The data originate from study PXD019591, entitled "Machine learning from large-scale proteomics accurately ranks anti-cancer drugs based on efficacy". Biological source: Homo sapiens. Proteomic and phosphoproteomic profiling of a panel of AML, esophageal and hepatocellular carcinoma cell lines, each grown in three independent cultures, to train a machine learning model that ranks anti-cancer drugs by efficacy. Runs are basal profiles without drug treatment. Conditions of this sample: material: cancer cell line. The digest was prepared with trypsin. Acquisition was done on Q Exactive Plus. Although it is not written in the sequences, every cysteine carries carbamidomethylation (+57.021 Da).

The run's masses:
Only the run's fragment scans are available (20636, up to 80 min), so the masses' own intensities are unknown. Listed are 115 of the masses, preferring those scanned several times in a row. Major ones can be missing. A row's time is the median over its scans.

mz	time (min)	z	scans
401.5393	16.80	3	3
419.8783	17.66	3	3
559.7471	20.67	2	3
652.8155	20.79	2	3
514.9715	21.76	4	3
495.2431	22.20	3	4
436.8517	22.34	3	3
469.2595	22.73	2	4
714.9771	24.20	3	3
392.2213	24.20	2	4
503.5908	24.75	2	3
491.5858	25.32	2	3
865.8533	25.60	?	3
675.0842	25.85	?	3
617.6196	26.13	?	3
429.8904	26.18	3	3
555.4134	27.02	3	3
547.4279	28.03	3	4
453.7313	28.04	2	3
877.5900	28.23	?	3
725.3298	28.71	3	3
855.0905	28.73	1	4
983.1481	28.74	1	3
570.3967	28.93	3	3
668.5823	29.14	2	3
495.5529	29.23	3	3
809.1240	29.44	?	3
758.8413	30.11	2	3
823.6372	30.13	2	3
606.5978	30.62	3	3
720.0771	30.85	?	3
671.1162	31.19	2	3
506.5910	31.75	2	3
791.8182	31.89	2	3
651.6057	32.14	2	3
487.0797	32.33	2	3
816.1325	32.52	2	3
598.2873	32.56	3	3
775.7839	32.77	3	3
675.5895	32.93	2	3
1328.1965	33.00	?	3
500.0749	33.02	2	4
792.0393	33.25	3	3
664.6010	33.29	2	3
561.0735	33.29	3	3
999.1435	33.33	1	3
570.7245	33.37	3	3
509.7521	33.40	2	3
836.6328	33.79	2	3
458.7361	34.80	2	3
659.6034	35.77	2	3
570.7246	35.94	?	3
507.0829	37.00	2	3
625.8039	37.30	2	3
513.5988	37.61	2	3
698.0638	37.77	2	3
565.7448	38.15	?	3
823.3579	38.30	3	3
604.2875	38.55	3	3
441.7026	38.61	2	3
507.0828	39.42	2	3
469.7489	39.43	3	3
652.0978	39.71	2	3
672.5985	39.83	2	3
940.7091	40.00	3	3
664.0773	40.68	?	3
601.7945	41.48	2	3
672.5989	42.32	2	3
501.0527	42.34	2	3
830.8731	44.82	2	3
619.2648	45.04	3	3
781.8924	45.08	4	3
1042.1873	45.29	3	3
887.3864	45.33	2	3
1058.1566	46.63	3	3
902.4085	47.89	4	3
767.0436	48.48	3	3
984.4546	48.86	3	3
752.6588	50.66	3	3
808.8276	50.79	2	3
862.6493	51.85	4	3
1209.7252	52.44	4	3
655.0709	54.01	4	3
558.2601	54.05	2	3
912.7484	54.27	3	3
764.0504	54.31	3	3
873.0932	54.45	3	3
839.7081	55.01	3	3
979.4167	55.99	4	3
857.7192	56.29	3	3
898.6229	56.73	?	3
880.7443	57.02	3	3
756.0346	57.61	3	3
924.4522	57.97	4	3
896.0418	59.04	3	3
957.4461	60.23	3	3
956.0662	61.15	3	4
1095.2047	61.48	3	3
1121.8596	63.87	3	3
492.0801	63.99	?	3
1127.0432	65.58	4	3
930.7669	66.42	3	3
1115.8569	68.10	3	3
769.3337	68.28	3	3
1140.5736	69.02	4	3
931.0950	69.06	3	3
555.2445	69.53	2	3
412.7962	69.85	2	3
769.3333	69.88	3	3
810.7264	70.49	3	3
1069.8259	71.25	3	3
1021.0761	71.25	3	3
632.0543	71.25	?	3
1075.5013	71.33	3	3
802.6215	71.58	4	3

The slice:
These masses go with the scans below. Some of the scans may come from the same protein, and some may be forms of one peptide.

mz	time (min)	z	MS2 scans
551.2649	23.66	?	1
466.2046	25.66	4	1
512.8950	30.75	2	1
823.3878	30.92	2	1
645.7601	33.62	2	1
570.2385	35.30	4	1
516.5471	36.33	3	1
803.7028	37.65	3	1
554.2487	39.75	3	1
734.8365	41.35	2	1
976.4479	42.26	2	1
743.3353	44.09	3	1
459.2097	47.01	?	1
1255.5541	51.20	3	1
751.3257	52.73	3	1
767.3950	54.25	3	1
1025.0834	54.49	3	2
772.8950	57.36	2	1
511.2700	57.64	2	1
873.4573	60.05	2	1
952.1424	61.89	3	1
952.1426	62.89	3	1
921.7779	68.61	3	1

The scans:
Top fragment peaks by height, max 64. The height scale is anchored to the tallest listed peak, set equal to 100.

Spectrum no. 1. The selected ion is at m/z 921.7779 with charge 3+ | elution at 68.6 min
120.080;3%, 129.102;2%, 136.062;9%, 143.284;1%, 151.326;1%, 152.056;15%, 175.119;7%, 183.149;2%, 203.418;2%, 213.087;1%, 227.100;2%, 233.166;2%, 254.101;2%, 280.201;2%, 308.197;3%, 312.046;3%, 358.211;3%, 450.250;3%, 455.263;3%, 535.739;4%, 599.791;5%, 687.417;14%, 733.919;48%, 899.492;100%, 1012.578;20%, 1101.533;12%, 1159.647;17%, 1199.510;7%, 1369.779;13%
Best match: RS(ph)SKSFS(ph)LDEPPLFIPDNIATIR
Reliability: 0.15
Competing matches: RS(ph)SKS(ph)FSLDEPPLFIPDNIATIR (confidence 0.15); RSS(ph)KSFS(ph)LDEPPLFIPDNIATIR (confidence 0.15); RSS(ph)KS(ph)FSLDEPPLFIPDNIATIR (confidence 0.15); other (confidence 0.40)
Source protein: PHD finger protein 3 (PHF3, Q92576), if the peptide is right
Matched peaks, assuming the first:
120.080;3% immonium F, 129.102;2% n/a, 136.062;9% n/a, 143.284;1% n/a, 151.326;1% n/a, 152.056;15% n/a, 175.119;7% y1, 183.149;2% n/a, 203.418;2% n/a, 213.087;1% int. PD, 227.100;2% n/a, 233.166;2% n/a, 254.101;2% n/a, 280.201;2% n/a, 308.197;3% int. PPL, 312.046;3% n/a, 358.211;3% int. PLF, 450.250;3% y8 2+, 455.263;3% int. PPLF, 535.739;4% b9-H3PO4 2+, 599.791;5% n/a, 687.417;14% y6, 733.919;48% y13 2+, 899.492;100% y8, 1012.578;20% y9, 1101.533;12% n/a, 1159.647;17% y10, 1199.510;7% b10-H3PO4, 1369.779;13% y12

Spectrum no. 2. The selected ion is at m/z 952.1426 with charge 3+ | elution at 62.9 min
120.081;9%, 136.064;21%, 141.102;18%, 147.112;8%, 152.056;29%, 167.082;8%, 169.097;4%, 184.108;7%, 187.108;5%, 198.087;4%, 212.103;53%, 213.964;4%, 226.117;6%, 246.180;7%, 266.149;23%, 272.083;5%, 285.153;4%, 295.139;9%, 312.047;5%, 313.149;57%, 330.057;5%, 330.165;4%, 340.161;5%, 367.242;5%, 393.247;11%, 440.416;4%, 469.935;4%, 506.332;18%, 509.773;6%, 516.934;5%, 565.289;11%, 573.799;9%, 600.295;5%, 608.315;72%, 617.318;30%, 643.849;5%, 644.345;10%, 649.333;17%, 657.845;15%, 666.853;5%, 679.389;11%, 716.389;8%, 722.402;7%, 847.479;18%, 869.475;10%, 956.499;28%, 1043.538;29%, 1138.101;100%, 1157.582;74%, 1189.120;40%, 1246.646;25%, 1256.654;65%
Best match: S(ph)VPNTPLRPNQQSVVNSSFSELFVK
Reliability: 0.60
Competing matches: SVPNT(ph)PLRPNQQSVVNSSFSELFVK (confidence 0.35)
Source protein: Thyroid receptor-interacting protein 11 (TRIP11, Q15643)
Matched peaks, assuming the first:
120.081;9% immonium F, 136.064;21% n/a, 141.102;18% n/a, 147.112;8% y1, 152.056;29% n/a, 167.082;8% n/a, 169.097;4% b2-H3PO4, 184.108;7% n/a, 187.108;5% n/a, 198.087;4% n/a, 212.103;53% n/a, 213.964;4% n/a, 226.117;6% n/a, 246.180;7% y2, 266.149;23% b3-H3PO4, 272.083;5% n/a, 285.153;4% n/a, 295.139;9% int. PNT-H2O, 312.047;5% n/a, 313.149;57% int. PNT, 330.057;5% n/a, 330.165;4% int. SEL, 340.161;5% int. PNQ, 367.242;5% int. PLR, 393.247;11% y3, 440.416;4% n/a, 469.935;4% n/a, 506.332;18% y4, 509.773;6% n/a, 516.934;5% n/a, 565.289;11% n/a, 573.799;9% n/a, 600.295;5% n/a, 608.315;72% n/a, 617.318;30% n/a, 643.849;5% n/a, 644.345;10% n/a, 649.333;17% n/a, 657.845;15% b12-H3PO4 2+, 666.853;5% n/a, 679.389;11% int. PNTPLR, 716.389;8% n/a, 722.402;7% y6, 847.479;18% b8-H3PO4, 869.475;10% y7, 956.499;28% y8, 1043.538;29% y9, 1138.101;100% n/a, 1157.582;74% y10, 1189.120;40% y21 2+, 1246.646;25% n/a, 1256.654;65% y11

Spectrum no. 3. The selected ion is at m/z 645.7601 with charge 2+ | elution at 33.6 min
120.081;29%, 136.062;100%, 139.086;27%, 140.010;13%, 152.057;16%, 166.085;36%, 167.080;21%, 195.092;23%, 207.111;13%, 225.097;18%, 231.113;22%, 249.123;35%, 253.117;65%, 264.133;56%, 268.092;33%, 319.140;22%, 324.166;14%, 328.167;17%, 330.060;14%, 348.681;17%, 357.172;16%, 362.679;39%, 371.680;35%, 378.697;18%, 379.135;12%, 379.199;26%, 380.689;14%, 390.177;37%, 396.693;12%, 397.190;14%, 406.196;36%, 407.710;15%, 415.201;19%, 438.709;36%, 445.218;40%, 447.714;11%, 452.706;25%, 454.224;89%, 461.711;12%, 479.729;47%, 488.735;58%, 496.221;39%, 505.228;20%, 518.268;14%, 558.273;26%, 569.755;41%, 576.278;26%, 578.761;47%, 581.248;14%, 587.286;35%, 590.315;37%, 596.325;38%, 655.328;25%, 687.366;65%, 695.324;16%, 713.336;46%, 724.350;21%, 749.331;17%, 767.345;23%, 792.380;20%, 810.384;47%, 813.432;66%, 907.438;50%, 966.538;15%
Best match: ESS(ph)PPHSVHSF
Reliability: 0.95
Source protein: Isoform 4 of Paternally-expressed gene 3 protein (PEG3, Q9GZU2-4) (or a close relative)
Matched peaks:
120.081;29% immonium F, 136.062;100% n/a, 139.086;27% n/a, 140.010;13% n/a, 152.057;16% n/a, 166.085;36% y1, 167.080;21% n/a, 195.092;23% n/a, 207.111;13% n/a, 225.097;18% n/a, 231.113;22% n/a, 249.123;35% n/a, 253.117;65% y2, 264.133;56% n/a, 268.092;33% n/a, 319.140;22% n/a, 324.166;14% int. HSV, 328.167;17% n/a, 330.060;14% n/a, 348.681;17% n/a, 357.172;16% y6 2+, 362.679;39% n/a, 371.680;35% n/a, 378.697;18% n/a, 379.135;12% n/a, 379.199;26% n/a, 380.689;14% n/a, 390.177;37% y3, 396.693;12% y7-H2O 2+, 397.190;14% n/a, 406.196;36% n/a, 407.710;15% n/a, 415.201;19% n/a, 438.709;36% n/a, 445.218;40% y8-H2O 2+, 447.714;11% n/a, 452.706;25% n/a, 454.224;89% y8 2+, 461.711;12% n/a, 479.729;47% n/a, 488.735;58% y9-H3PO4 2+, 496.221;39% n/a, 505.228;20% n/a, 518.268;14% int. PPHSV, 558.273;26% y5-H2O, 569.755;41% n/a, 576.278;26% y5, 578.761;47% n/a, 581.248;14% y10 2+, 587.286;35% n/a, 590.315;37% n/a, 596.325;38% n/a, 655.328;25% int. PPHSVH, 687.366;65% n/a, 695.324;16% y6-H2O, 713.336;46% y6, 724.350;21% n/a, 749.331;17% n/a, 767.345;23% n/a, 792.380;20% y7-H2O, 810.384;47% y7, 813.432;66% n/a, 907.438;50% y8, 966.538;15% n/a

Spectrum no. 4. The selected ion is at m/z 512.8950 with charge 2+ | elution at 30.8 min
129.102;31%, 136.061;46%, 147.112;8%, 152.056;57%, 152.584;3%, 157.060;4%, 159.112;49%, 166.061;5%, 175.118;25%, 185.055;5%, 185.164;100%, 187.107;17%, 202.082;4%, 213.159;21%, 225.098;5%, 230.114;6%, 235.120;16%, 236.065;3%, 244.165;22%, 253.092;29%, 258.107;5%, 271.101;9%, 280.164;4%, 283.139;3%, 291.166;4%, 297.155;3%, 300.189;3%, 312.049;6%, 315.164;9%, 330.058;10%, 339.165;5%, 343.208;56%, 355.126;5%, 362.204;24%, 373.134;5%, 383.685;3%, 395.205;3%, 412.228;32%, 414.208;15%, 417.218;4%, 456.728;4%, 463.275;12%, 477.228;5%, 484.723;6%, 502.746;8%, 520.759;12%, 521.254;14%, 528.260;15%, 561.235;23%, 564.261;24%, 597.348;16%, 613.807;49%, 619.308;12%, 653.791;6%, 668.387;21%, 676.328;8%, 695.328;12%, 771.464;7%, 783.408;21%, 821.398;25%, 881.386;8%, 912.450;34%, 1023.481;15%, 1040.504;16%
Best match: unassigned

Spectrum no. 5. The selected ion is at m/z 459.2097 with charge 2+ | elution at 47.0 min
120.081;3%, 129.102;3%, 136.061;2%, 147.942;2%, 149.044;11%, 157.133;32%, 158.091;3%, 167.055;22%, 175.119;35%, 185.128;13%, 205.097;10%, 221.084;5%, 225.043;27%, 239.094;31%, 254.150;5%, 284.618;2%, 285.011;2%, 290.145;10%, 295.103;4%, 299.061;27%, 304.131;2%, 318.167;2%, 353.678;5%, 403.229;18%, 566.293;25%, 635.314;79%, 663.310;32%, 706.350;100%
Best match: LAS(ph)YLDR
Reliability: 0.99
Source protein: Keratin, type I cytoskeletal 18 (KRT18, P05783) (or a close relative)
Matched peaks:
120.081;3% n/a, 129.102;3% n/a, 136.061;2% n/a, 147.942;2% n/a, 149.044;11% n/a, 157.133;32% a2, 158.091;3% y1-NH3, 167.055;22% n/a, 175.119;35% y1, 185.128;13% b2, 205.097;10% n/a, 221.084;5% n/a, 225.043;27% n/a, 239.094;31% n/a, 254.150;5% b3-H3PO4, 284.618;2% n/a, 285.011;2% n/a, 290.145;10% y2, 295.103;4% n/a, 299.061;27% n/a, 304.131;2% n/a, 318.167;2% n/a, 353.678;5% y6-H3PO4 2+, 403.229;18% y3, 566.293;25% y4, 635.314;79% y5-H3PO4, 663.310;32% n/a, 706.350;100% y6-H3PO4

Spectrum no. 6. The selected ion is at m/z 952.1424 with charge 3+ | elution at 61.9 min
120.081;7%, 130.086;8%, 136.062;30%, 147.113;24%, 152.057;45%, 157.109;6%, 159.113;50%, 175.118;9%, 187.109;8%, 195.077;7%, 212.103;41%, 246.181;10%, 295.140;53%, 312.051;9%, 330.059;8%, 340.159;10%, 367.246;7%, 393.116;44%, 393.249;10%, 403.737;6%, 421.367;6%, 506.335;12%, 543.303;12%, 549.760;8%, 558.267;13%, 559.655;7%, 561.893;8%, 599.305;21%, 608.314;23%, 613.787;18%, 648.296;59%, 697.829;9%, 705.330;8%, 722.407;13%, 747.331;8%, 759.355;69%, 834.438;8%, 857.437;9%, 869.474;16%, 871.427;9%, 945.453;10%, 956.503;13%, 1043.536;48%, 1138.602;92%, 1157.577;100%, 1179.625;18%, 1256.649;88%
Best match: SVPNT(ph)PLRPNQQSVVNSSFSELFVK
Reliability: 0.70
Competing matches: S(ph)VPNTPLRPNQQSVVNSSFSELFVK (confidence 0.25)
Source protein: Thyroid receptor-interacting protein 11 (TRIP11, Q15643)
Matched peaks, assuming the first:
120.081;7% immonium F, 130.086;8% y1-NH3, 136.062;30% n/a, 147.113;24% y1, 152.057;45% n/a, 157.109;6% n/a, 159.113;50% a2, 175.118;9% n/a, 187.109;8% b2, 195.077;7% n/a, 212.103;41% int. PN, 246.181;10% y2, 295.140;53% n/a, 312.051;9% n/a, 330.059;8% n/a, 340.159;10% int. PNQ, 367.246;7% int. PLR, 393.116;44% int. PNT(ph), 393.249;10% y3, 403.737;6% n/a, 421.367;6% n/a, 506.335;12% y4, 543.303;12% n/a, 549.760;8% n/a, 558.267;13% n/a, 559.655;7% n/a, 561.893;8% n/a, 599.305;21% n/a, 608.314;23% n/a, 613.787;18% n/a, 648.296;59% n/a, 697.829;9% b12-H2O 2+, 705.330;8% n/a, 722.407;13% y6, 747.331;8% n/a, 759.355;69% int. PNT(ph)PLR, 834.438;8% n/a, 857.437;9% n/a, 869.474;16% y7, 871.427;9% n/a, 945.453;10% b8, 956.503;13% y8, 1043.536;48% y9, 1138.602;92% y20 2+, 1157.577;100% y10, 1179.625;18% n/a, 1256.649;88% y11

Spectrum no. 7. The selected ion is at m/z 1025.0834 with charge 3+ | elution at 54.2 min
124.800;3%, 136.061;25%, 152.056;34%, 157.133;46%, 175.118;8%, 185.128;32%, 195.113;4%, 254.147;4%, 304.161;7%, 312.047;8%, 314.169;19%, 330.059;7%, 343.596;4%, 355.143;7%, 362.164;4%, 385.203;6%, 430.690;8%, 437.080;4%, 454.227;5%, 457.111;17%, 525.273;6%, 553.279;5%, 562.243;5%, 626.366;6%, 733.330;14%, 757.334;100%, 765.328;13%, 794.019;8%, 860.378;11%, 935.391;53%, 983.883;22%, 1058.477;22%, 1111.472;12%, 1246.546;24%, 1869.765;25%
Best match: ALEAASLSQHPPSLCIS(ph)DS(ph)EEEEEER
Reliability: 0.30
Competing matches: ALEAASLSQHPPS(ph)LCISDS(ph)EEEEEER (confidence 0.10); ALEAASLSQHPPS(ph)LCIS(ph)DSEEEEEER (confidence 0.10); ALEAAS(ph)LSQHPPSLCISDS(ph)EEEEEER (confidence 0.10); other (confidence 0.40)
Source protein: Ribosomal RNA-processing protein 8 (RRP8, O43159), if the peptide is right
Matched peaks, assuming the first:
124.800;3% n/a, 136.061;25% n/a, 152.056;34% n/a, 157.133;46% a2, 175.118;8% y1, 185.128;32% b2, 195.113;4% n/a, 254.147;4% n/a, 304.161;7% y2, 312.047;8% n/a, 314.169;19% b3, 330.059;7% n/a, 343.596;4% n/a, 355.143;7% n/a, 362.164;4% n/a, 385.203;6% b4, 430.690;8% n/a, 437.080;4% n/a, 454.227;5% n/a, 457.111;17% n/a, 525.273;6% b6-H2O, 553.279;5% b11 2+, 562.243;5% y4, 626.366;6% n/a, 733.330;14% n/a, 757.334;100% n/a, 765.328;13% n/a, 794.019;8% n/a, 860.378;11% n/a, 935.391;53% n/a, 983.883;22% n/a, 1058.477;22% n/a, 1111.472;12% n/a, 1246.546;24% n/a, 1869.765;25% n/a

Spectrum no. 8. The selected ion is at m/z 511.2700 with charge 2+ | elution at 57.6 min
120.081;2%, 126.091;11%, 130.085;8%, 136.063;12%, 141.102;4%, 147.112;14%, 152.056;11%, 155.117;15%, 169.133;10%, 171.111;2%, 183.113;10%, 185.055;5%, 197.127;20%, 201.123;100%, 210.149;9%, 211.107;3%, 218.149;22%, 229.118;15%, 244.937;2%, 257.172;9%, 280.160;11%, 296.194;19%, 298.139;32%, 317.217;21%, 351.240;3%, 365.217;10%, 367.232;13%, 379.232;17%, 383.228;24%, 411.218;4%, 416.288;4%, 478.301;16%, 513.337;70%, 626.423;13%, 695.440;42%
Best match: DLS(ph)LPVVAK
Reliability: 0.99
Source protein: Isoform 4 of Paternally-expressed gene 3 protein (PEG3, Q9GZU2-4) (or a close relative)
Matched peaks:
120.081;2% n/a, 126.091;11% n/a, 130.085;8% y1-NH3, 136.063;12% n/a, 141.102;4% n/a, 147.112;14% y1, 152.056;11% n/a, 155.117;15% n/a, 169.133;10% int. PV-CO, 171.111;2% int. VA, 183.113;10% n/a, 185.055;5% n/a, 197.127;20% int. PV, 201.123;100% a2, 210.149;9% n/a, 211.107;3% b2-H2O, 218.149;22% y2, 229.118;15% b2, 244.937;2% n/a, 257.172;9% y5 2+, 280.160;11% n/a, 296.194;19% int. PVV, 298.139;32% b3-H3PO4, 317.217;21% y3, 351.240;3% n/a, 365.217;10% n/a, 367.232;13% int. PVVA, 379.232;17% n/a, 383.228;24% n/a, 411.218;4% n/a, 416.288;4% y4, 478.301;16% n/a, 513.337;70% y5, 626.423;13% y6, 695.440;42% y7-H3PO4

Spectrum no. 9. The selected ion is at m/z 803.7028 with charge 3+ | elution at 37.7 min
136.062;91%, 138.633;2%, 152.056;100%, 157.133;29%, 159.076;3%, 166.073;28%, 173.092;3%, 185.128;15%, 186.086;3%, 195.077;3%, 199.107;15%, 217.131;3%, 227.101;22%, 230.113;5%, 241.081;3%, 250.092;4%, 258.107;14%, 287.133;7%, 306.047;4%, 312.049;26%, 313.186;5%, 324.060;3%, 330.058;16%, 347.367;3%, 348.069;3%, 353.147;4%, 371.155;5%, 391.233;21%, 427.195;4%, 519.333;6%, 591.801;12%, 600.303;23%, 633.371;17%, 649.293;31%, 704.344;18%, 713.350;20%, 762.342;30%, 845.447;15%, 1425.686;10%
Best match: ALQESATGQPEPTSS(ph)PDNKPFK
Reliability: 0.65
Competing matches: ALQESATGQPEPTS(ph)SPDNKPFK (confidence 0.15); ALQESATGQPEPT(ph)SSPDNKPFK (confidence 0.10)
Source protein: Zinc finger homeobox protein 3 (ZFHX3, Q15911)
Matched peaks, assuming the first:
136.062;91% n/a, 138.633;2% n/a, 152.056;100% n/a, 157.133;29% a2, 159.076;3% n/a, 166.073;28% n/a, 173.092;3% n/a, 185.128;15% b2, 186.086;3% n/a, 195.077;3% n/a, 199.107;15% n/a, 217.131;3% n/a, 227.101;22% n/a, 230.113;5% int. ATG, 241.081;3% n/a, 250.092;4% n/a, 258.107;14% n/a, 287.133;7% int. TGQ, 306.047;4% n/a, 312.049;26% n/a, 313.186;5% b3, 324.060;3% n/a, 330.058;16% n/a, 347.367;3% n/a, 348.069;3% n/a, 353.147;4% n/a, 371.155;5% n/a, 391.233;21% y3, 427.195;4% n/a, 519.333;6% y4, 591.801;12% n/a, 600.303;23% b6, 633.371;17% y5, 649.293;31% y11 2+, 704.344;18% n/a, 713.350;20% y13-H3PO4 2+, 762.342;30% y13 2+, 845.447;15% y7, 1425.686;10% y13-H3PO4

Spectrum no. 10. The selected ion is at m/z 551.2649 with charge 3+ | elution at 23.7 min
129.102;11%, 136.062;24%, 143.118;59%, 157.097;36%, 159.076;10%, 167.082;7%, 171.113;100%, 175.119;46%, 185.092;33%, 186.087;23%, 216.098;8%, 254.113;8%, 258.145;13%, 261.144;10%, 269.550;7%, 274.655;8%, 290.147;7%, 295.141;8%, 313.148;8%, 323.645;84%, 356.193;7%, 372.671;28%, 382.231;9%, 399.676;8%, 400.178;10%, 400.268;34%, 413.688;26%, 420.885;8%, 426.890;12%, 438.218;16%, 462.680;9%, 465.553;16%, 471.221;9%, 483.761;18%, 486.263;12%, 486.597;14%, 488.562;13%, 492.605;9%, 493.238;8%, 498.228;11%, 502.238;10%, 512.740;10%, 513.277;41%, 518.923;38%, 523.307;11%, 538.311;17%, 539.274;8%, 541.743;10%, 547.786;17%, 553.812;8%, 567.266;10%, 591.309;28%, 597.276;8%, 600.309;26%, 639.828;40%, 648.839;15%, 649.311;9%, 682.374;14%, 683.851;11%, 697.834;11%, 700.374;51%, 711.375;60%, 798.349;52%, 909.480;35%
Best match: VASPSQGQVGSSS(ph)PKR
Reliability: 0.90
Competing matches: VASPSQGQVGSS(ph)SPKR (confidence 0.05)
Source protein: Plakophilin-4 (PKP4, Q99569)
Matched peaks, assuming the first:
129.102;11% n/a, 136.062;24% n/a, 143.118;59% a2, 157.097;36% n/a, 159.076;10% n/a, 167.082;7% n/a, 171.113;100% b2, 175.119;46% y1, 185.092;33% n/a, 186.087;23% n/a, 216.098;8% n/a, 254.113;8% n/a, 258.145;13% b3, 261.144;10% n/a, 269.550;7% n/a, 274.655;8% n/a, 290.147;7% n/a, 295.141;8% n/a, 313.148;8% n/a, 323.645;84% n/a, 356.193;7% n/a, 372.671;28% n/a, 382.231;9% n/a, 399.676;8% y7 2+, 400.178;10% n/a, 400.268;34% y3, 413.688;26% n/a, 420.885;8% n/a, 426.890;12% n/a, 438.218;16% n/a, 462.680;9% n/a, 465.553;16% y13 3+, 471.221;9% n/a, 483.761;18% n/a, 486.263;12% n/a, 486.597;14% n/a, 488.562;13% n/a, 492.605;9% n/a, 493.238;8% n/a, 498.228;11% int. PSQGQ, 502.238;10% n/a, 512.740;10% n/a, 513.277;41% n/a, 518.923;38% n/a, 523.307;11% n/a, 538.311;17% n/a, 539.274;8% n/a, 541.743;10% y10 2+, 547.786;17% n/a, 553.812;8% n/a, 567.266;10% y4, 591.309;28% n/a, 597.276;8% y11-NH3 2+, 600.309;26% y12-H3PO4 2+, 639.828;40% n/a, 648.839;15% y13-H3PO4 2+, 649.311;9% y12 2+, 682.374;14% n/a, 683.851;11% n/a, 697.834;11% y13 2+, 700.374;51% y7-H3PO4, 711.375;60% n/a, 798.349;52% y7, 909.480;35% n/a

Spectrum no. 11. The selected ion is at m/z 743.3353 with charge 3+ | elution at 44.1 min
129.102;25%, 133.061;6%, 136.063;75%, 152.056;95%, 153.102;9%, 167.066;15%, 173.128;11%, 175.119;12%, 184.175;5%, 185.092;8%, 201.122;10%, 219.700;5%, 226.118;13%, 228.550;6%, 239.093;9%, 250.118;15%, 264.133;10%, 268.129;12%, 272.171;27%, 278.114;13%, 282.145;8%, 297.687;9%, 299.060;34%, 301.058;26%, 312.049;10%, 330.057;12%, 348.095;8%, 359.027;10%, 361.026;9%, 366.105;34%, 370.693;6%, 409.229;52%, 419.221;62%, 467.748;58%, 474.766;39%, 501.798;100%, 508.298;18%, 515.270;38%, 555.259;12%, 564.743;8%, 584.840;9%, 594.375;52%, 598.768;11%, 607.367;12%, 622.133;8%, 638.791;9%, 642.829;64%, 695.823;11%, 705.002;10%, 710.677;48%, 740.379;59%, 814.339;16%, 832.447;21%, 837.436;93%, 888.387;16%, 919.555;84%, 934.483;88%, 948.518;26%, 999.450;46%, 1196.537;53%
Best match: (ac)-MERPEEGKQS(ph)PPPQPWGR
Reliability: 0.90
Source protein: E3 ubiquitin-protein ligase CHFR (CHFR, Q96EP1)
Matched peaks:
129.102;25% n/a, 133.061;6% n/a, 136.063;75% n/a, 152.056;95% n/a, 153.102;9% n/a, 167.066;15% n/a, 173.128;11% n/a, 175.119;12% y1, 184.175;5% n/a, 185.092;8% n/a, 201.122;10% n/a, 219.700;5% n/a, 226.118;13% n/a, 228.550;6% n/a, 239.093;9% n/a, 250.118;15% n/a, 264.133;10% n/a, 268.129;12% n/a, 272.171;27% n/a, 278.114;13% n/a, 282.145;8% n/a, 297.687;9% n/a, 299.060;34% n/a, 301.058;26% n/a, 312.049;10% n/a, 330.057;12% n/a, 348.095;8% n/a, 359.027;10% n/a, 361.026;9% n/a, 366.105;34% n/a, 370.693;6% y6 2+, 409.229;52% n/a, 419.221;62% y7 2+, 467.748;58% y8 2+, 474.766;39% n/a, 501.798;100% n/a, 508.298;18% n/a, 515.270;38% y4, 555.259;12% b9-H2O 2+, 564.743;8% n/a, 584.840;9% n/a, 594.375;52% n/a, 598.768;11% b10-H3PO4 2+, 607.367;12% n/a, 622.133;8% n/a, 638.791;9% n/a, 642.829;64% n/a, 695.823;11% b12-H3PO4 2+, 705.002;10% n/a, 710.677;48% p-H3PO4 3+, 740.379;59% y6, 814.339;16% b6, 832.447;21% n/a, 837.436;93% y7, 888.387;16% n/a, 919.555;84% n/a, 934.483;88% y8, 948.518;26% n/a, 999.450;46% b8, 1196.537;53% b10-H3PO4

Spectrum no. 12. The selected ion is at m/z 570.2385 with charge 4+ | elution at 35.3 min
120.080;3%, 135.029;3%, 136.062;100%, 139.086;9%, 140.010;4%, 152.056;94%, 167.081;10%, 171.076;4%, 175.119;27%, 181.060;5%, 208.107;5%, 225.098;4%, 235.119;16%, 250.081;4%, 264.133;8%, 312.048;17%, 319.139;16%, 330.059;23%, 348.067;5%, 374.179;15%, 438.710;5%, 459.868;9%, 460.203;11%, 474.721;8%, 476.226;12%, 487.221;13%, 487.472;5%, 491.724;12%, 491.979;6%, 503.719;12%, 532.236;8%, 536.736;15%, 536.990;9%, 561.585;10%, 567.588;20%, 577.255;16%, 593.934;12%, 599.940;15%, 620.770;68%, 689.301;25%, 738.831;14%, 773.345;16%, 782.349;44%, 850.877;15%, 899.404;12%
Best match: ESS(ph)PPHSVHSFSGDRDWDR
Reliability: 0.75
Competing matches: ES(ph)SPPHSVHSFSGDRDWDR (confidence 0.20)
Source protein: Isoform 4 of Paternally-expressed gene 3 protein (PEG3, Q9GZU2-4) (or a close relative)
Matched peaks, assuming the first:
120.080;3% immonium F, 135.029;3% n/a, 136.062;100% n/a, 139.086;9% n/a, 140.010;4% n/a, 152.056;94% n/a, 167.081;10% n/a, 171.076;4% n/a, 175.119;27% y1, 181.060;5% n/a, 208.107;5% n/a, 225.098;4% int. HS, 235.119;16% int. PH, 250.081;4% n/a, 264.133;8% n/a, 312.048;17% n/a, 319.139;16% n/a, 330.059;23% n/a, 348.067;5% n/a, 374.179;15% y5 2+, 438.710;5% n/a, 459.868;9% y11 3+, 460.203;11% y7 2+, 474.721;8% n/a, 476.226;12% y3, 487.221;13% n/a, 487.472;5% n/a, 491.724;12% n/a, 491.979;6% n/a, 503.719;12% y8 2+, 532.236;8% n/a, 536.736;15% n/a, 536.990;9% n/a, 561.585;10% n/a, 567.588;20% y14 3+, 577.255;16% y9 2+, 593.934;12% n/a, 599.940;15% y15 3+, 620.770;68% y10 2+, 689.301;25% y11 2+, 738.831;14% y12 2+, 773.345;16% y13-H2O 2+, 782.349;44% y13 2+, 850.877;15% y14 2+, 899.404;12% y15 2+

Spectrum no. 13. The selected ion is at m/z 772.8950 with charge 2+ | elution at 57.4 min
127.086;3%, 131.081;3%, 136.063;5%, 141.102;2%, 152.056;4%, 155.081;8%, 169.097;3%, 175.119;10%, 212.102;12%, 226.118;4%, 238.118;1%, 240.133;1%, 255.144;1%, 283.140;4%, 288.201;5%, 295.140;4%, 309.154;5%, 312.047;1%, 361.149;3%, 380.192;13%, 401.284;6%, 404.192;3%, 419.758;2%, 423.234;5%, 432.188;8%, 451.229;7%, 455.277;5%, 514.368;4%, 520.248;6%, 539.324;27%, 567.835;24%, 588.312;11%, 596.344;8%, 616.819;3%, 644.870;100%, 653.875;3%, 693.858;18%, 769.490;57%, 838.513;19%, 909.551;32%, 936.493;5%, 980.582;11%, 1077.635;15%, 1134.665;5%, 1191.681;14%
Best match: SAPGGPAAS(ph)PSALLLR
Reliability: 0.99
Source protein: E3 ubiquitin-protein ligase TRIM71 (TRIM71, Q2Q1W2)
Matched peaks:
127.086;3% int. PG-CO, 131.081;3% a2, 136.063;5% n/a, 141.102;2% int. AP-CO, 152.056;4% n/a, 155.081;8% int. PG, 169.097;3% int. AP, 175.119;10% y1, 212.102;12% int. PGG, 226.118;4% int. APG, 238.118;1% b3-H2O, 240.133;1% int. PAA, 255.144;1% n/a, 283.140;4% int. APGG, 288.201;5% y2, 295.140;4% b4-H2O, 309.154;5% int. PGGP, 312.047;1% n/a, 361.149;3% n/a, 380.192;13% int. PGGPA, 401.284;6% y3, 404.192;3% n/a, 419.758;2% y8-H3PO4 2+, 423.234;5% n/a, 432.188;8% n/a, 451.229;7% int. PGGPAA, 455.277;5% y9-H3PO4 2+, 514.368;4% y4, 520.248;6% b7-H2O, 539.324;27% y11-H3PO4 2+, 567.835;24% y12-H3PO4 2+, 588.312;11% y11 2+, 596.344;8% y13-H3PO4 2+, 616.819;3% y12 2+, 644.870;100% y14-H3PO4 2+, 653.875;3% n/a, 693.858;18% y14 2+, 769.490;57% y7, 838.513;19% y8-H3PO4, 909.551;32% y9-H3PO4, 936.493;5% y8, 980.582;11% y10-H3PO4, 1077.635;15% y11-H3PO4, 1134.665;5% y12-H3PO4, 1191.681;14% y13-H3PO4

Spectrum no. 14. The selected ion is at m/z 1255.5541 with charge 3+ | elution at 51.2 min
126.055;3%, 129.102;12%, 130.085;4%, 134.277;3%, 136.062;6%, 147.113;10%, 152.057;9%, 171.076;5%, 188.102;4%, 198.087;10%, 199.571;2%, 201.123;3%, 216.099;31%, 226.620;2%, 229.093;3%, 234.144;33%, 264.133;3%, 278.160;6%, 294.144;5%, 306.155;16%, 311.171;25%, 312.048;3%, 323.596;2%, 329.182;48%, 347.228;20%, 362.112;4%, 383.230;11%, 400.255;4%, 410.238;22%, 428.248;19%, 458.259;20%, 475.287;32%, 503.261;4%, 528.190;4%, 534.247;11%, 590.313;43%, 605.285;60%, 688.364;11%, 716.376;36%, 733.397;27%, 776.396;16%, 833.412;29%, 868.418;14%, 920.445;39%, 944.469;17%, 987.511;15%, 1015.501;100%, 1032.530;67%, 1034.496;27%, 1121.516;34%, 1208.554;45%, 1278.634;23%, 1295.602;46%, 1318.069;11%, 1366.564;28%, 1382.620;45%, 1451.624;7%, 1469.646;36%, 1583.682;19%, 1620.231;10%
Best match: QSLVPAHPMAPPS(ph)PSTTSSNNNSSSSSNSGWDQLSK
Reliability: 0.50
Competing matches: QSLVPAHPMAPPSPSTTS(ph)SNNNSSSSSNSGWDQLSK (confidence 0.10); QSLVPAHPMAPPSPSTTSS(ph)NNNSSSSSNSGWDQLSK (confidence 0.10); QSLVPAHPMAPPSPS(ph)TTSSNNNSSSSSNSGWDQLSK (confidence 0.10); other (confidence 0.20)
Source protein: RNA-binding motif, single-stranded-interacting protein 1 (RBMS1, P29558)
Matched peaks, assuming the first:
126.055;3% n/a, 129.102;12% y1-H2O, 130.085;4% y1-NH3, 134.277;3% n/a, 136.062;6% n/a, 147.113;10% y1, 152.057;9% n/a, 171.076;5% n/a, 188.102;4% a2, 198.087;10% b2-H2O, 199.571;2% n/a, 201.123;3% int. SL, 216.099;31% b2, 226.620;2% n/a, 229.093;3% int. NN, 234.144;33% y2, 264.133;3% n/a, 278.160;6% n/a, 294.144;5% n/a, 306.155;16% int. PAH, 311.171;25% b3-H2O, 312.048;3% n/a, 323.596;2% n/a, 329.182;48% b3, 347.228;20% y3, 362.112;4% int. PPS(ph), 383.230;11% n/a, 400.255;4% a4, 410.238;22% b4-H2O, 428.248;19% b4, 458.259;20% y4-NH3, 475.287;32% y4, 503.261;4% n/a, 528.190;4% n/a, 534.247;11% int. PAHPM, 590.313;43% y5, 605.285;60% int. PAHPMA, 688.364;11% n/a, 716.376;36% b7-NH3, 733.397;27% b7, 776.396;16% y6, 833.412;29% y7, 868.418;14% n/a, 920.445;39% y8, 944.469;17% b9-NH3, 987.511;15% n/a, 1015.501;100% b10-NH3, 1032.530;67% b10, 1034.496;27% y9, 1121.516;34% y10, 1208.554;45% y11, 1278.634;23% n/a, 1295.602;46% y12, 1318.069;11% y26-H3PO4 2+, 1366.564;28% n/a, 1382.620;45% y13, 1451.624;7% y14-H2O, 1469.646;36% y14, 1583.682;19% y15, 1620.231;10% y32-H3PO4 2+

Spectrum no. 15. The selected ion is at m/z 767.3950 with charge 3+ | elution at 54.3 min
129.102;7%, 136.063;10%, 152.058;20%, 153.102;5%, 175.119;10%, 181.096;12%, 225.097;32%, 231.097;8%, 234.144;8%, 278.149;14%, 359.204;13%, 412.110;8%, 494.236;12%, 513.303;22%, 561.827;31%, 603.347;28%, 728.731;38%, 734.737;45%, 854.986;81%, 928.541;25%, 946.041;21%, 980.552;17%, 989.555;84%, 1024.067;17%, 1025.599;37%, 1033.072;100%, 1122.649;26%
Best match: no confident match

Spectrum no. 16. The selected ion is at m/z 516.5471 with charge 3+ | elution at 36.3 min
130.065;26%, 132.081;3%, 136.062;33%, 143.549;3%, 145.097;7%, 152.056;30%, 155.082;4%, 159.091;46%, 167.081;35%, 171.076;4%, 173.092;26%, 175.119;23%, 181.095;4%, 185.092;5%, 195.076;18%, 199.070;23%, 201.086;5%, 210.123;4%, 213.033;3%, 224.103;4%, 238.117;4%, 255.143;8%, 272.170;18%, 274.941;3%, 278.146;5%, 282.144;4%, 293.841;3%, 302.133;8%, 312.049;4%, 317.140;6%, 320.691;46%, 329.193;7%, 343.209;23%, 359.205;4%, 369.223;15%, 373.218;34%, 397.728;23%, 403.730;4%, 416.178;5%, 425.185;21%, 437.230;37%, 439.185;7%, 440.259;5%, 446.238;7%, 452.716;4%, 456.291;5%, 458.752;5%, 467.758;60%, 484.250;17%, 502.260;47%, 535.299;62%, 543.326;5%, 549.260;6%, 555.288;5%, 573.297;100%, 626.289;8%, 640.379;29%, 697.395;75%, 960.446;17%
Best match: DT(ph)PGHGSGWAETPR
Reliability: 0.99
Source protein: Splicing factor 3B subunit 1 (SF3B1, O75533)
Matched peaks:
130.065;26% n/a, 132.081;3% n/a, 136.062;33% n/a, 143.549;3% n/a, 145.097;7% n/a, 152.056;30% n/a, 155.082;4% n/a, 159.091;46% immonium W, 167.081;35% n/a, 171.076;4% n/a, 173.092;26% n/a, 175.119;23% y1, 181.095;4% n/a, 185.092;5% n/a, 195.076;18% n/a, 199.070;23% b2-H3PO4, 201.086;5% n/a, 210.123;4% n/a, 213.033;3% n/a, 224.103;4% n/a, 238.117;4% n/a, 255.143;8% y2-NH3, 272.170;18% y2, 274.941;3% n/a, 278.146;5% y5-H2O 2+, 282.144;4% n/a, 293.841;3% n/a, 302.133;8% int. AET, 312.049;4% n/a, 317.140;6% n/a, 320.691;46% n/a, 329.193;7% n/a, 343.209;23% n/a, 359.205;4% n/a, 369.223;15% n/a, 373.218;34% y3, 397.728;23% n/a, 403.730;4% n/a, 416.178;5% n/a, 425.185;21% n/a, 437.230;37% n/a, 439.185;7% b9-H3PO4 2+, 440.259;5% n/a, 446.238;7% n/a, 452.716;4% n/a, 456.291;5% n/a, 458.752;5% n/a, 467.758;60% n/a, 484.250;17% y4-H2O, 502.260;47% y4, 535.299;62% n/a, 543.326;5% n/a, 549.260;6% y10 2+, 555.288;5% y5-H2O, 573.297;100% y5, 626.289;8% y12 2+, 640.379;29% n/a, 697.395;75% n/a, 960.446;17% y9

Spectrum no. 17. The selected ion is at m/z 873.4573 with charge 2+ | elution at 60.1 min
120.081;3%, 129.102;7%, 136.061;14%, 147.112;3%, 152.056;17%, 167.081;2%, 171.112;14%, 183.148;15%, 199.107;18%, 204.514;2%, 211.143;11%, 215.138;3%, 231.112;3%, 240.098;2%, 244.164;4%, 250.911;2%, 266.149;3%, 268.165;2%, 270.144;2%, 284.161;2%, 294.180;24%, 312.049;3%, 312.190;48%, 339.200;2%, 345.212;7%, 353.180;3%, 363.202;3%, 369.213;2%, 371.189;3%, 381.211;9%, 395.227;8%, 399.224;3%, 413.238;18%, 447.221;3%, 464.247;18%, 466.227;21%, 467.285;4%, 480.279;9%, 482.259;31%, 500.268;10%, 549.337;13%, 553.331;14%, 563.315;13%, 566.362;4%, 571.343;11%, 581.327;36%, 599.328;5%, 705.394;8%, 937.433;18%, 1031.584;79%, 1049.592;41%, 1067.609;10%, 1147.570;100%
Best match: TPITSVPLGPLASS(ph)PTK
Reliability: 0.70
Competing matches: TPITSVPLGPLAS(ph)SPTK (confidence 0.25)
Source protein: Zinc finger homeobox protein 3 (ZFHX3, Q15911)
Matched peaks, assuming the first:
120.081;3% n/a, 129.102;7% y1-H2O, 136.061;14% n/a, 147.112;3% y1, 152.056;17% n/a, 167.081;2% n/a, 171.112;14% a2, 183.148;15% int. PI-CO, 199.107;18% b2, 204.514;2% n/a, 211.143;11% int. PI, 215.138;3% int. IT, 231.112;3% n/a, 240.098;2% n/a, 244.164;4% n/a, 250.911;2% n/a, 266.149;3% int. SVP-H2O, 268.165;2% int. PLG, 270.144;2% n/a, 284.161;2% int. SVP, 294.180;24% b3-H2O, 312.049;3% n/a, 312.190;48% b3, 339.200;2% int. GPLA, 345.212;7% y3, 353.180;3% n/a, 363.202;3% n/a, 369.213;2% int. PLAS, 371.189;3% n/a, 381.211;9% n/a, 395.227;8% b4-H2O, 399.224;3% int. PITS, 413.238;18% b4, 447.221;3% n/a, 464.247;18% n/a, 466.227;21% n/a, 467.285;4% n/a, 480.279;9% n/a, 482.259;31% b5-H2O, 500.268;10% b5, 549.337;13% int. PLGPLA, 553.331;14% n/a, 563.315;13% n/a, 566.362;4% n/a, 571.343;11% n/a, 581.327;36% b6-H2O, 599.328;5% n/a, 705.394;8% n/a, 937.433;18% y9, 1031.584;79% n/a, 1049.592;41% y11-H3PO4, 1067.609;10% n/a, 1147.570;100% y11

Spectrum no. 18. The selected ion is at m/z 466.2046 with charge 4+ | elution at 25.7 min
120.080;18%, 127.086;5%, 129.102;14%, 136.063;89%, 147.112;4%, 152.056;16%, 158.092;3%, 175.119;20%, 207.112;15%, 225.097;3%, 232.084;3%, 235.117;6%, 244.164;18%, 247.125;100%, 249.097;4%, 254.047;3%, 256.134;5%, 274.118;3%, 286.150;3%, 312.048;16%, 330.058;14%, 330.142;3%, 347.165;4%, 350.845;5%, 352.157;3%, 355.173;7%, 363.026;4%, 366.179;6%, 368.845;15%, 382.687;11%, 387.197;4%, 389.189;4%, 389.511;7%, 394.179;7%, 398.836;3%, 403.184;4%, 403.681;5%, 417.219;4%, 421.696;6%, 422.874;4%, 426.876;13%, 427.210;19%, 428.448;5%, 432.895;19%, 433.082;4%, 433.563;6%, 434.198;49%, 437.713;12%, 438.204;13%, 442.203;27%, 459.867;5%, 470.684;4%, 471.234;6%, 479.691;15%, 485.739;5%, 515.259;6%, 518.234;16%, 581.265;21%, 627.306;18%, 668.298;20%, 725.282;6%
Best match: RESS(ph)PPHSVHSFSGDR
Reliability: 0.50
Competing matches: RES(ph)SPPHSVHSFSGDR (confidence 0.35); RESSPPHS(ph)VHSFSGDR (confidence 0.10)
Source protein: Isoform 4 of Paternally-expressed gene 3 protein (PEG3, Q9GZU2-4) (or a close relative)
Matched peaks, assuming the first:
120.080;18% immonium F, 127.086;5% n/a, 129.102;14% n/a, 136.063;89% n/a, 147.112;4% n/a, 152.056;16% n/a, 158.092;3% y1-NH3, 175.119;20% y1, 207.112;15% n/a, 225.097;3% n/a, 232.084;3% n/a, 235.117;6% n/a, 244.164;18% n/a, 247.125;100% n/a, 249.097;4% n/a, 254.047;3% n/a, 256.134;5% n/a, 274.118;3% n/a, 286.150;3% b2, 312.048;16% n/a, 330.058;14% n/a, 330.142;3% y3-NH3, 347.165;4% y3, 350.845;5% n/a, 352.157;3% n/a, 355.173;7% b3-H2O, 363.026;4% n/a, 366.179;6% n/a, 368.845;15% n/a, 382.687;11% n/a, 387.197;4% n/a, 389.189;4% n/a, 389.511;7% n/a, 394.179;7% y7-H2O 2+, 398.836;3% b10 3+, 403.184;4% y7 2+, 403.681;5% n/a, 417.219;4% n/a, 421.696;6% n/a, 422.874;4% n/a, 426.876;13% n/a, 427.210;19% n/a, 428.448;5% n/a, 432.895;19% n/a, 433.082;4% n/a, 433.563;6% n/a, 434.198;49% y4, 437.713;12% n/a, 438.204;13% n/a, 442.203;27% b4-H3PO4, 459.867;5% n/a, 470.684;4% b8-H2O 2+, 471.234;6% int. VHSF, 479.691;15% b8 2+, 485.739;5% n/a, 515.259;6% n/a, 518.234;16% n/a, 581.265;21% y5, 627.306;18% n/a, 668.298;20% y6, 725.282;6% n/a

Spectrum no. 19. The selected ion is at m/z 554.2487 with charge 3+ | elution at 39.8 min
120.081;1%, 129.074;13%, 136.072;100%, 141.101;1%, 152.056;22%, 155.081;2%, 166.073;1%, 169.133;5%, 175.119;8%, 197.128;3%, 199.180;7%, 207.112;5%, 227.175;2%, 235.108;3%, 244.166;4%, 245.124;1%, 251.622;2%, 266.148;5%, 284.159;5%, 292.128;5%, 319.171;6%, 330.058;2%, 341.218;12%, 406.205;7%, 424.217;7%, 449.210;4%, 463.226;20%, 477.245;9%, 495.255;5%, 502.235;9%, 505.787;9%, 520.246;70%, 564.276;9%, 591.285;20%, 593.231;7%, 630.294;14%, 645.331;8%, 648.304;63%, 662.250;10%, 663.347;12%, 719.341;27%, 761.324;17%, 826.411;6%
Best match: PVSS(ph)AASVYAGAGGSGSR
Reliability: 0.85
Competing matches: PVS(ph)SAASVYAGAGGSGSR (confidence 0.10)
Source protein: Keratin, type I cytoskeletal 18 (KRT18, P05783) (or a close relative)
Matched peaks, assuming the first:
120.081;1% n/a, 129.074;13% n/a, 136.072;100% n/a, 141.101;1% n/a, 152.056;22% n/a, 155.081;2% n/a, 166.073;1% n/a, 169.133;5% a2, 175.119;8% y1, 197.128;3% b2, 199.180;7% n/a, 207.112;5% int. YA-CO, 227.175;2% n/a, 235.108;3% int. YA, 244.166;4% n/a, 245.124;1% y2-NH3, 251.622;2% y6-H2O 2+, 266.148;5% b3-H2O, 284.159;5% b3, 292.128;5% int. YAG, 319.171;6% y3, 330.058;2% n/a, 341.218;12% n/a, 406.205;7% y4, 424.217;7% b5-H3PO4, 449.210;4% n/a, 463.226;20% y5, 477.245;9% n/a, 495.255;5% b6-H3PO4, 502.235;9% y6-H2O, 505.787;9% n/a, 520.246;70% y6, 564.276;9% n/a, 591.285;20% y7, 593.231;7% b6, 630.294;14% y8-H2O, 645.331;8% n/a, 648.304;63% y8, 662.250;10% b7-H2O, 663.347;12% n/a, 719.341;27% y9, 761.324;17% b8-H2O, 826.411;6% n/a

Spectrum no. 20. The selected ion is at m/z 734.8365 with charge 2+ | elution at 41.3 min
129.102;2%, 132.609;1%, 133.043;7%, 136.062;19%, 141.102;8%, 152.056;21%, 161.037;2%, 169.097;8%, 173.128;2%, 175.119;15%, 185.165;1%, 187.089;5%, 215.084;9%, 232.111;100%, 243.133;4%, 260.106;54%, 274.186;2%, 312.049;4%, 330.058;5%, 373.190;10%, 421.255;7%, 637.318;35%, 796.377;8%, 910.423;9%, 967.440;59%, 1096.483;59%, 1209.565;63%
Best match: CVIEGNNCTFVR
Reliability: 0.99
Source protein: Poly(A) RNA polymerase, mitochondrial (MTPAP, Q9NVV4)
Matched peaks:
129.102;2% n/a, 132.609;1% n/a, 133.043;7% a1, 136.062;19% n/a, 141.102;8% n/a, 152.056;21% n/a, 161.037;2% n/a, 169.097;8% n/a, 173.128;2% n/a, 175.119;15% y1, 185.165;1% n/a, 187.089;5% n/a, 215.084;9% n/a, 232.111;100% a2, 243.133;4% int. IE, 260.106;54% b2, 274.186;2% y2, 312.049;4% n/a, 330.058;5% n/a, 373.190;10% b3, 421.255;7% y3, 637.318;35% n/a, 796.377;8% y6, 910.423;9% y7, 967.440;59% y8, 1096.483;59% y9, 1209.565;63% y10

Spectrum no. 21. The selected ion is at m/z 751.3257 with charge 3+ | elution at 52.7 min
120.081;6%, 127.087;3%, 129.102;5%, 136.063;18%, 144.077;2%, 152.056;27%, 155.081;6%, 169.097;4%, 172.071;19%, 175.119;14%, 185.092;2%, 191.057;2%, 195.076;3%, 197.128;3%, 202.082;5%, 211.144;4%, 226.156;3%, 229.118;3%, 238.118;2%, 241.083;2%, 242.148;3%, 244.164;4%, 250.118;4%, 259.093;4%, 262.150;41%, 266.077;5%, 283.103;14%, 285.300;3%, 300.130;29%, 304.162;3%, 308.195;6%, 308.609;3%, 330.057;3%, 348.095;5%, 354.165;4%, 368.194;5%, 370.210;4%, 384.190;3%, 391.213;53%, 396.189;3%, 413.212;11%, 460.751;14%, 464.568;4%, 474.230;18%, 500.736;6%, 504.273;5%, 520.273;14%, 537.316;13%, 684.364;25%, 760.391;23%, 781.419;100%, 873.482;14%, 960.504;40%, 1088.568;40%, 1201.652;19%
Best match: SPT(ph)PPSSAGLGSNS(ph)APPIPDSR
Reliability: 0.35
Competing matches: SPT(ph)PPSSAGLGS(ph)NSAPPIPDSR (confidence 0.15); S(ph)PTPPSSAGLGSNS(ph)APPIPDSR (confidence 0.15); S(ph)PTPPSSAGLGS(ph)NSAPPIPDSR (confidence 0.10); other (confidence 0.25)
Source protein: Calcium homeostasis endoplasmic reticulum protein (CHERP, Q8IWX8), if the peptide is right
Matched peaks, assuming the first:
120.081;6% n/a, 127.087;3% n/a, 129.102;5% n/a, 136.063;18% n/a, 144.077;2% n/a, 152.056;27% n/a, 155.081;6% n/a, 169.097;4% n/a, 172.071;19% n/a, 175.119;14% y1, 185.092;2% b2, 191.057;2% n/a, 195.076;3% n/a, 197.128;3% n/a, 202.082;5% n/a, 211.144;4% n/a, 226.156;3% n/a, 229.118;3% n/a, 238.118;2% n/a, 241.083;2% n/a, 242.148;3% int. AGL, 244.164;4% n/a, 250.118;4% n/a, 259.093;4% n/a, 262.150;41% y2, 266.077;5% n/a, 283.103;14% n/a, 285.300;3% n/a, 300.130;29% n/a, 304.162;3% n/a, 308.195;6% int. PPI, 308.609;3% n/a, 330.057;3% n/a, 348.095;5% b3-H2O, 354.165;4% n/a, 368.194;5% n/a, 370.210;4% n/a, 384.190;3% n/a, 391.213;53% y7 2+, 396.189;3% n/a, 413.212;11% n/a, 460.751;14% n/a, 464.568;4% n/a, 474.230;18% y4, 500.736;6% n/a, 504.273;5% n/a, 520.273;14% int. PPIPD, 537.316;13% n/a, 684.364;25% y6, 760.391;23% n/a, 781.419;100% y7, 873.482;14% n/a, 960.504;40% n/a, 1088.568;40% n/a, 1201.652;19% n/a

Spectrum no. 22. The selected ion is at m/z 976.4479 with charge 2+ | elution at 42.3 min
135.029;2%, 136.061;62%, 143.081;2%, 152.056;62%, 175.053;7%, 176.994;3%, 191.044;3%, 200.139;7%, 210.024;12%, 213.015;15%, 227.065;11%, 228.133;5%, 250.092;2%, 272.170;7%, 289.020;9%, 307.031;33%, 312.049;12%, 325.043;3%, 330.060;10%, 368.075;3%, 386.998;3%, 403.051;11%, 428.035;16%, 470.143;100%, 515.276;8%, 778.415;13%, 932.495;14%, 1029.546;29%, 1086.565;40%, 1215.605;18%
Best match: NLSS(ph)PSAEGPPGPPSGPAPR
Reliability: 0.60
Competing matches: NLS(ph)SPSAEGPPGPPSGPAPR (confidence 0.20); NLSSPS(ph)AEGPPGPPSGPAPR (confidence 0.10)
Source protein: Target of Myb1 membrane trafficking protein (TOM1, O60784)
Matched peaks, assuming the first:
135.029;2% n/a, 136.061;62% n/a, 143.081;2% n/a, 152.056;62% n/a, 175.053;7% n/a, 176.994;3% n/a, 191.044;3% n/a, 200.139;7% a2, 210.024;12% n/a, 213.015;15% n/a, 227.065;11% n/a, 228.133;5% b2, 250.092;2% n/a, 272.170;7% y2, 289.020;9% n/a, 307.031;33% n/a, 312.049;12% n/a, 325.043;3% n/a, 330.060;10% n/a, 368.075;3% n/a, 386.998;3% n/a, 403.051;11% n/a, 428.035;16% n/a, 470.143;100% n/a, 515.276;8% y11 2+, 778.415;13% y8, 932.495;14% y10, 1029.546;29% y11, 1086.565;40% y12, 1215.605;18% y13

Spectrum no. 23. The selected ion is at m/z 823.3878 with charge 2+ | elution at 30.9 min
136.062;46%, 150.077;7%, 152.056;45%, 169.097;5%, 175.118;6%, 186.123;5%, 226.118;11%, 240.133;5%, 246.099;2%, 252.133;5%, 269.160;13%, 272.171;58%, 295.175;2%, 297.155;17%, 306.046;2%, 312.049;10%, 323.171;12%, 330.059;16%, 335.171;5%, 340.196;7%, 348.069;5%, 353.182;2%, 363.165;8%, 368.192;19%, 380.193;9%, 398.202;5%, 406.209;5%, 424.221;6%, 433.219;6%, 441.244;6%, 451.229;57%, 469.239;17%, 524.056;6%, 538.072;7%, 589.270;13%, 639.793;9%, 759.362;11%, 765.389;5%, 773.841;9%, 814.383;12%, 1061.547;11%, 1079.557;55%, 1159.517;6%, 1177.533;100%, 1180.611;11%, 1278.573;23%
Best match: AGPAATPAQAQAAST(ph)PR
Reliability: 0.80
Competing matches: AGPAATPAQAQAAS(ph)TPR (confidence 0.20)
Source protein: Treacle protein (TCOF1, Q13428)
Matched peaks, assuming the first:
136.062;46% n/a, 150.077;7% n/a, 152.056;45% n/a, 169.097;5% int. PA, 175.118;6% y1, 186.123;5% n/a, 226.118;11% b3, 240.133;5% int. PAA, 246.099;2% n/a, 252.133;5% n/a, 269.160;13% a4, 272.171;58% y2, 295.175;2% n/a, 297.155;17% b4, 306.046;2% n/a, 312.049;10% n/a, 323.171;12% n/a, 330.059;16% n/a, 335.171;5% n/a, 340.196;7% a5, 348.069;5% n/a, 353.182;2% n/a, 363.165;8% n/a, 368.192;19% b5, 380.193;9% n/a, 398.202;5% int. TPAQ, 406.209;5% n/a, 424.221;6% n/a, 433.219;6% n/a, 441.244;6% a6, 451.229;57% b6-H2O, 469.239;17% b6, 524.056;6% n/a, 538.072;7% n/a, 589.270;13% y11 2+, 639.793;9% y12 2+, 759.362;11% y15 2+, 765.389;5% b9, 773.841;9% n/a, 814.383;12% p-H2O 2+, 1061.547;11% n/a, 1079.557;55% y11-H3PO4, 1159.517;6% y11-H2O, 1177.533;100% y11, 1180.611;11% y12-H3PO4, 1278.573;23% y12

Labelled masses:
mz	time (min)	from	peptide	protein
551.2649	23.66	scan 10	VASPSQGQVGSSS(ph)PKR (site uncertain)	PKP4
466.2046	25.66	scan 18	RESS(ph)PPHSVHSFSGDR (site uncertain)	PEG3 (or a close relative)
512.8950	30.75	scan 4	unassigned	-
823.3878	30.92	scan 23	AGPAATPAQAQAAST(ph)PR (site uncertain)	TCOF1
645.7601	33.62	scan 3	ESS(ph)PPHSVHSF	PEG3 (or a close relative)
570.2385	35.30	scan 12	ESS(ph)PPHSVHSFSGDRDWDR (site uncertain)	PEG3 (or a close relative)
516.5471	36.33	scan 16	DT(ph)PGHGSGWAETPR	SF3B1
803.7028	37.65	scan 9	ALQESATGQPEPTSS(ph)PDNKPFK (site uncertain)	ZFHX3
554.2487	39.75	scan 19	PVSS(ph)AASVYAGAGGSGSR (site uncertain)	KRT18 (or a close relative)
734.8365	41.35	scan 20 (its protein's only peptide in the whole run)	CVIEGNNCTFVR	MTPAP (rests on one peptide)
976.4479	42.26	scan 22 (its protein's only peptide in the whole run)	NLSS(ph)PSAEGPPGPPSGPAPR (site uncertain)	TOM1 (rests on one peptide)
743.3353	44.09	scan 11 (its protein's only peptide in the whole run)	(ac)-MERPEEGKQS(ph)PPPQPWGR	CHFR (rests on one peptide)
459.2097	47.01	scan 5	LAS(ph)YLDR	KRT18 (or a close relative)
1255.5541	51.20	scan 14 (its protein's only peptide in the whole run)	QSLVPAHPMAPPS(ph)PSTTSSNNNSSSSSNSGWDQLSK (site uncertain)	RBMS1 (rests on one peptide)
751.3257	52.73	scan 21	SPT(ph)PPSSAGLGSNS(ph)APPIPDSR (only a guess)	CHERP, if the peptide is right
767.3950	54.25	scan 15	unassigned	-
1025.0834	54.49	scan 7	ALEAASLSQHPPSLCIS(ph)DS(ph)EEEEEER (only a guess)	RRP8, if the peptide is right
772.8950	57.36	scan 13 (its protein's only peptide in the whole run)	SAPGGPAAS(ph)PSALLLR	TRIM71 (rests on one peptide)
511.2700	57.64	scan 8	DLS(ph)LPVVAK	PEG3 (or a close relative)
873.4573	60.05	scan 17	TPITSVPLGPLASS(ph)PTK (site uncertain)	ZFHX3
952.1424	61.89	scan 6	SVPNT(ph)PLRPNQQSVVNSSFSELFVK (site uncertain)	TRIP11
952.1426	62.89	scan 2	S(ph)VPNTPLRPNQQSVVNSSFSELFVK (site uncertain)	TRIP11
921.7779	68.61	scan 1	RS(ph)SKSFS(ph)LDEPPLFIPDNIATIR (only a guess)	PHF3, if the peptide is right

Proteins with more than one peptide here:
- Scans 3, 8, 12 and 18: 4 peptides of Isoform 4 of Paternally-expressed gene 3 protein (PEG3, Q9GZU2-4). These scans cover residues 23-42 and 69-77 of its 1464 residues. Each could also come from a close relative.
- Scans 5 and 19: 2 peptides of Keratin, type I cytoskeletal 18 (KRT18, P05783). These scans cover residues 28-45 and 91-97 of its 430 residues.
- Scans 9 and 17: 2 peptides of Zinc finger homeobox protein 3 (ZFHX3, Q15911). These scans cover residues 413-429 and 1576-1597 of its 3703 residues.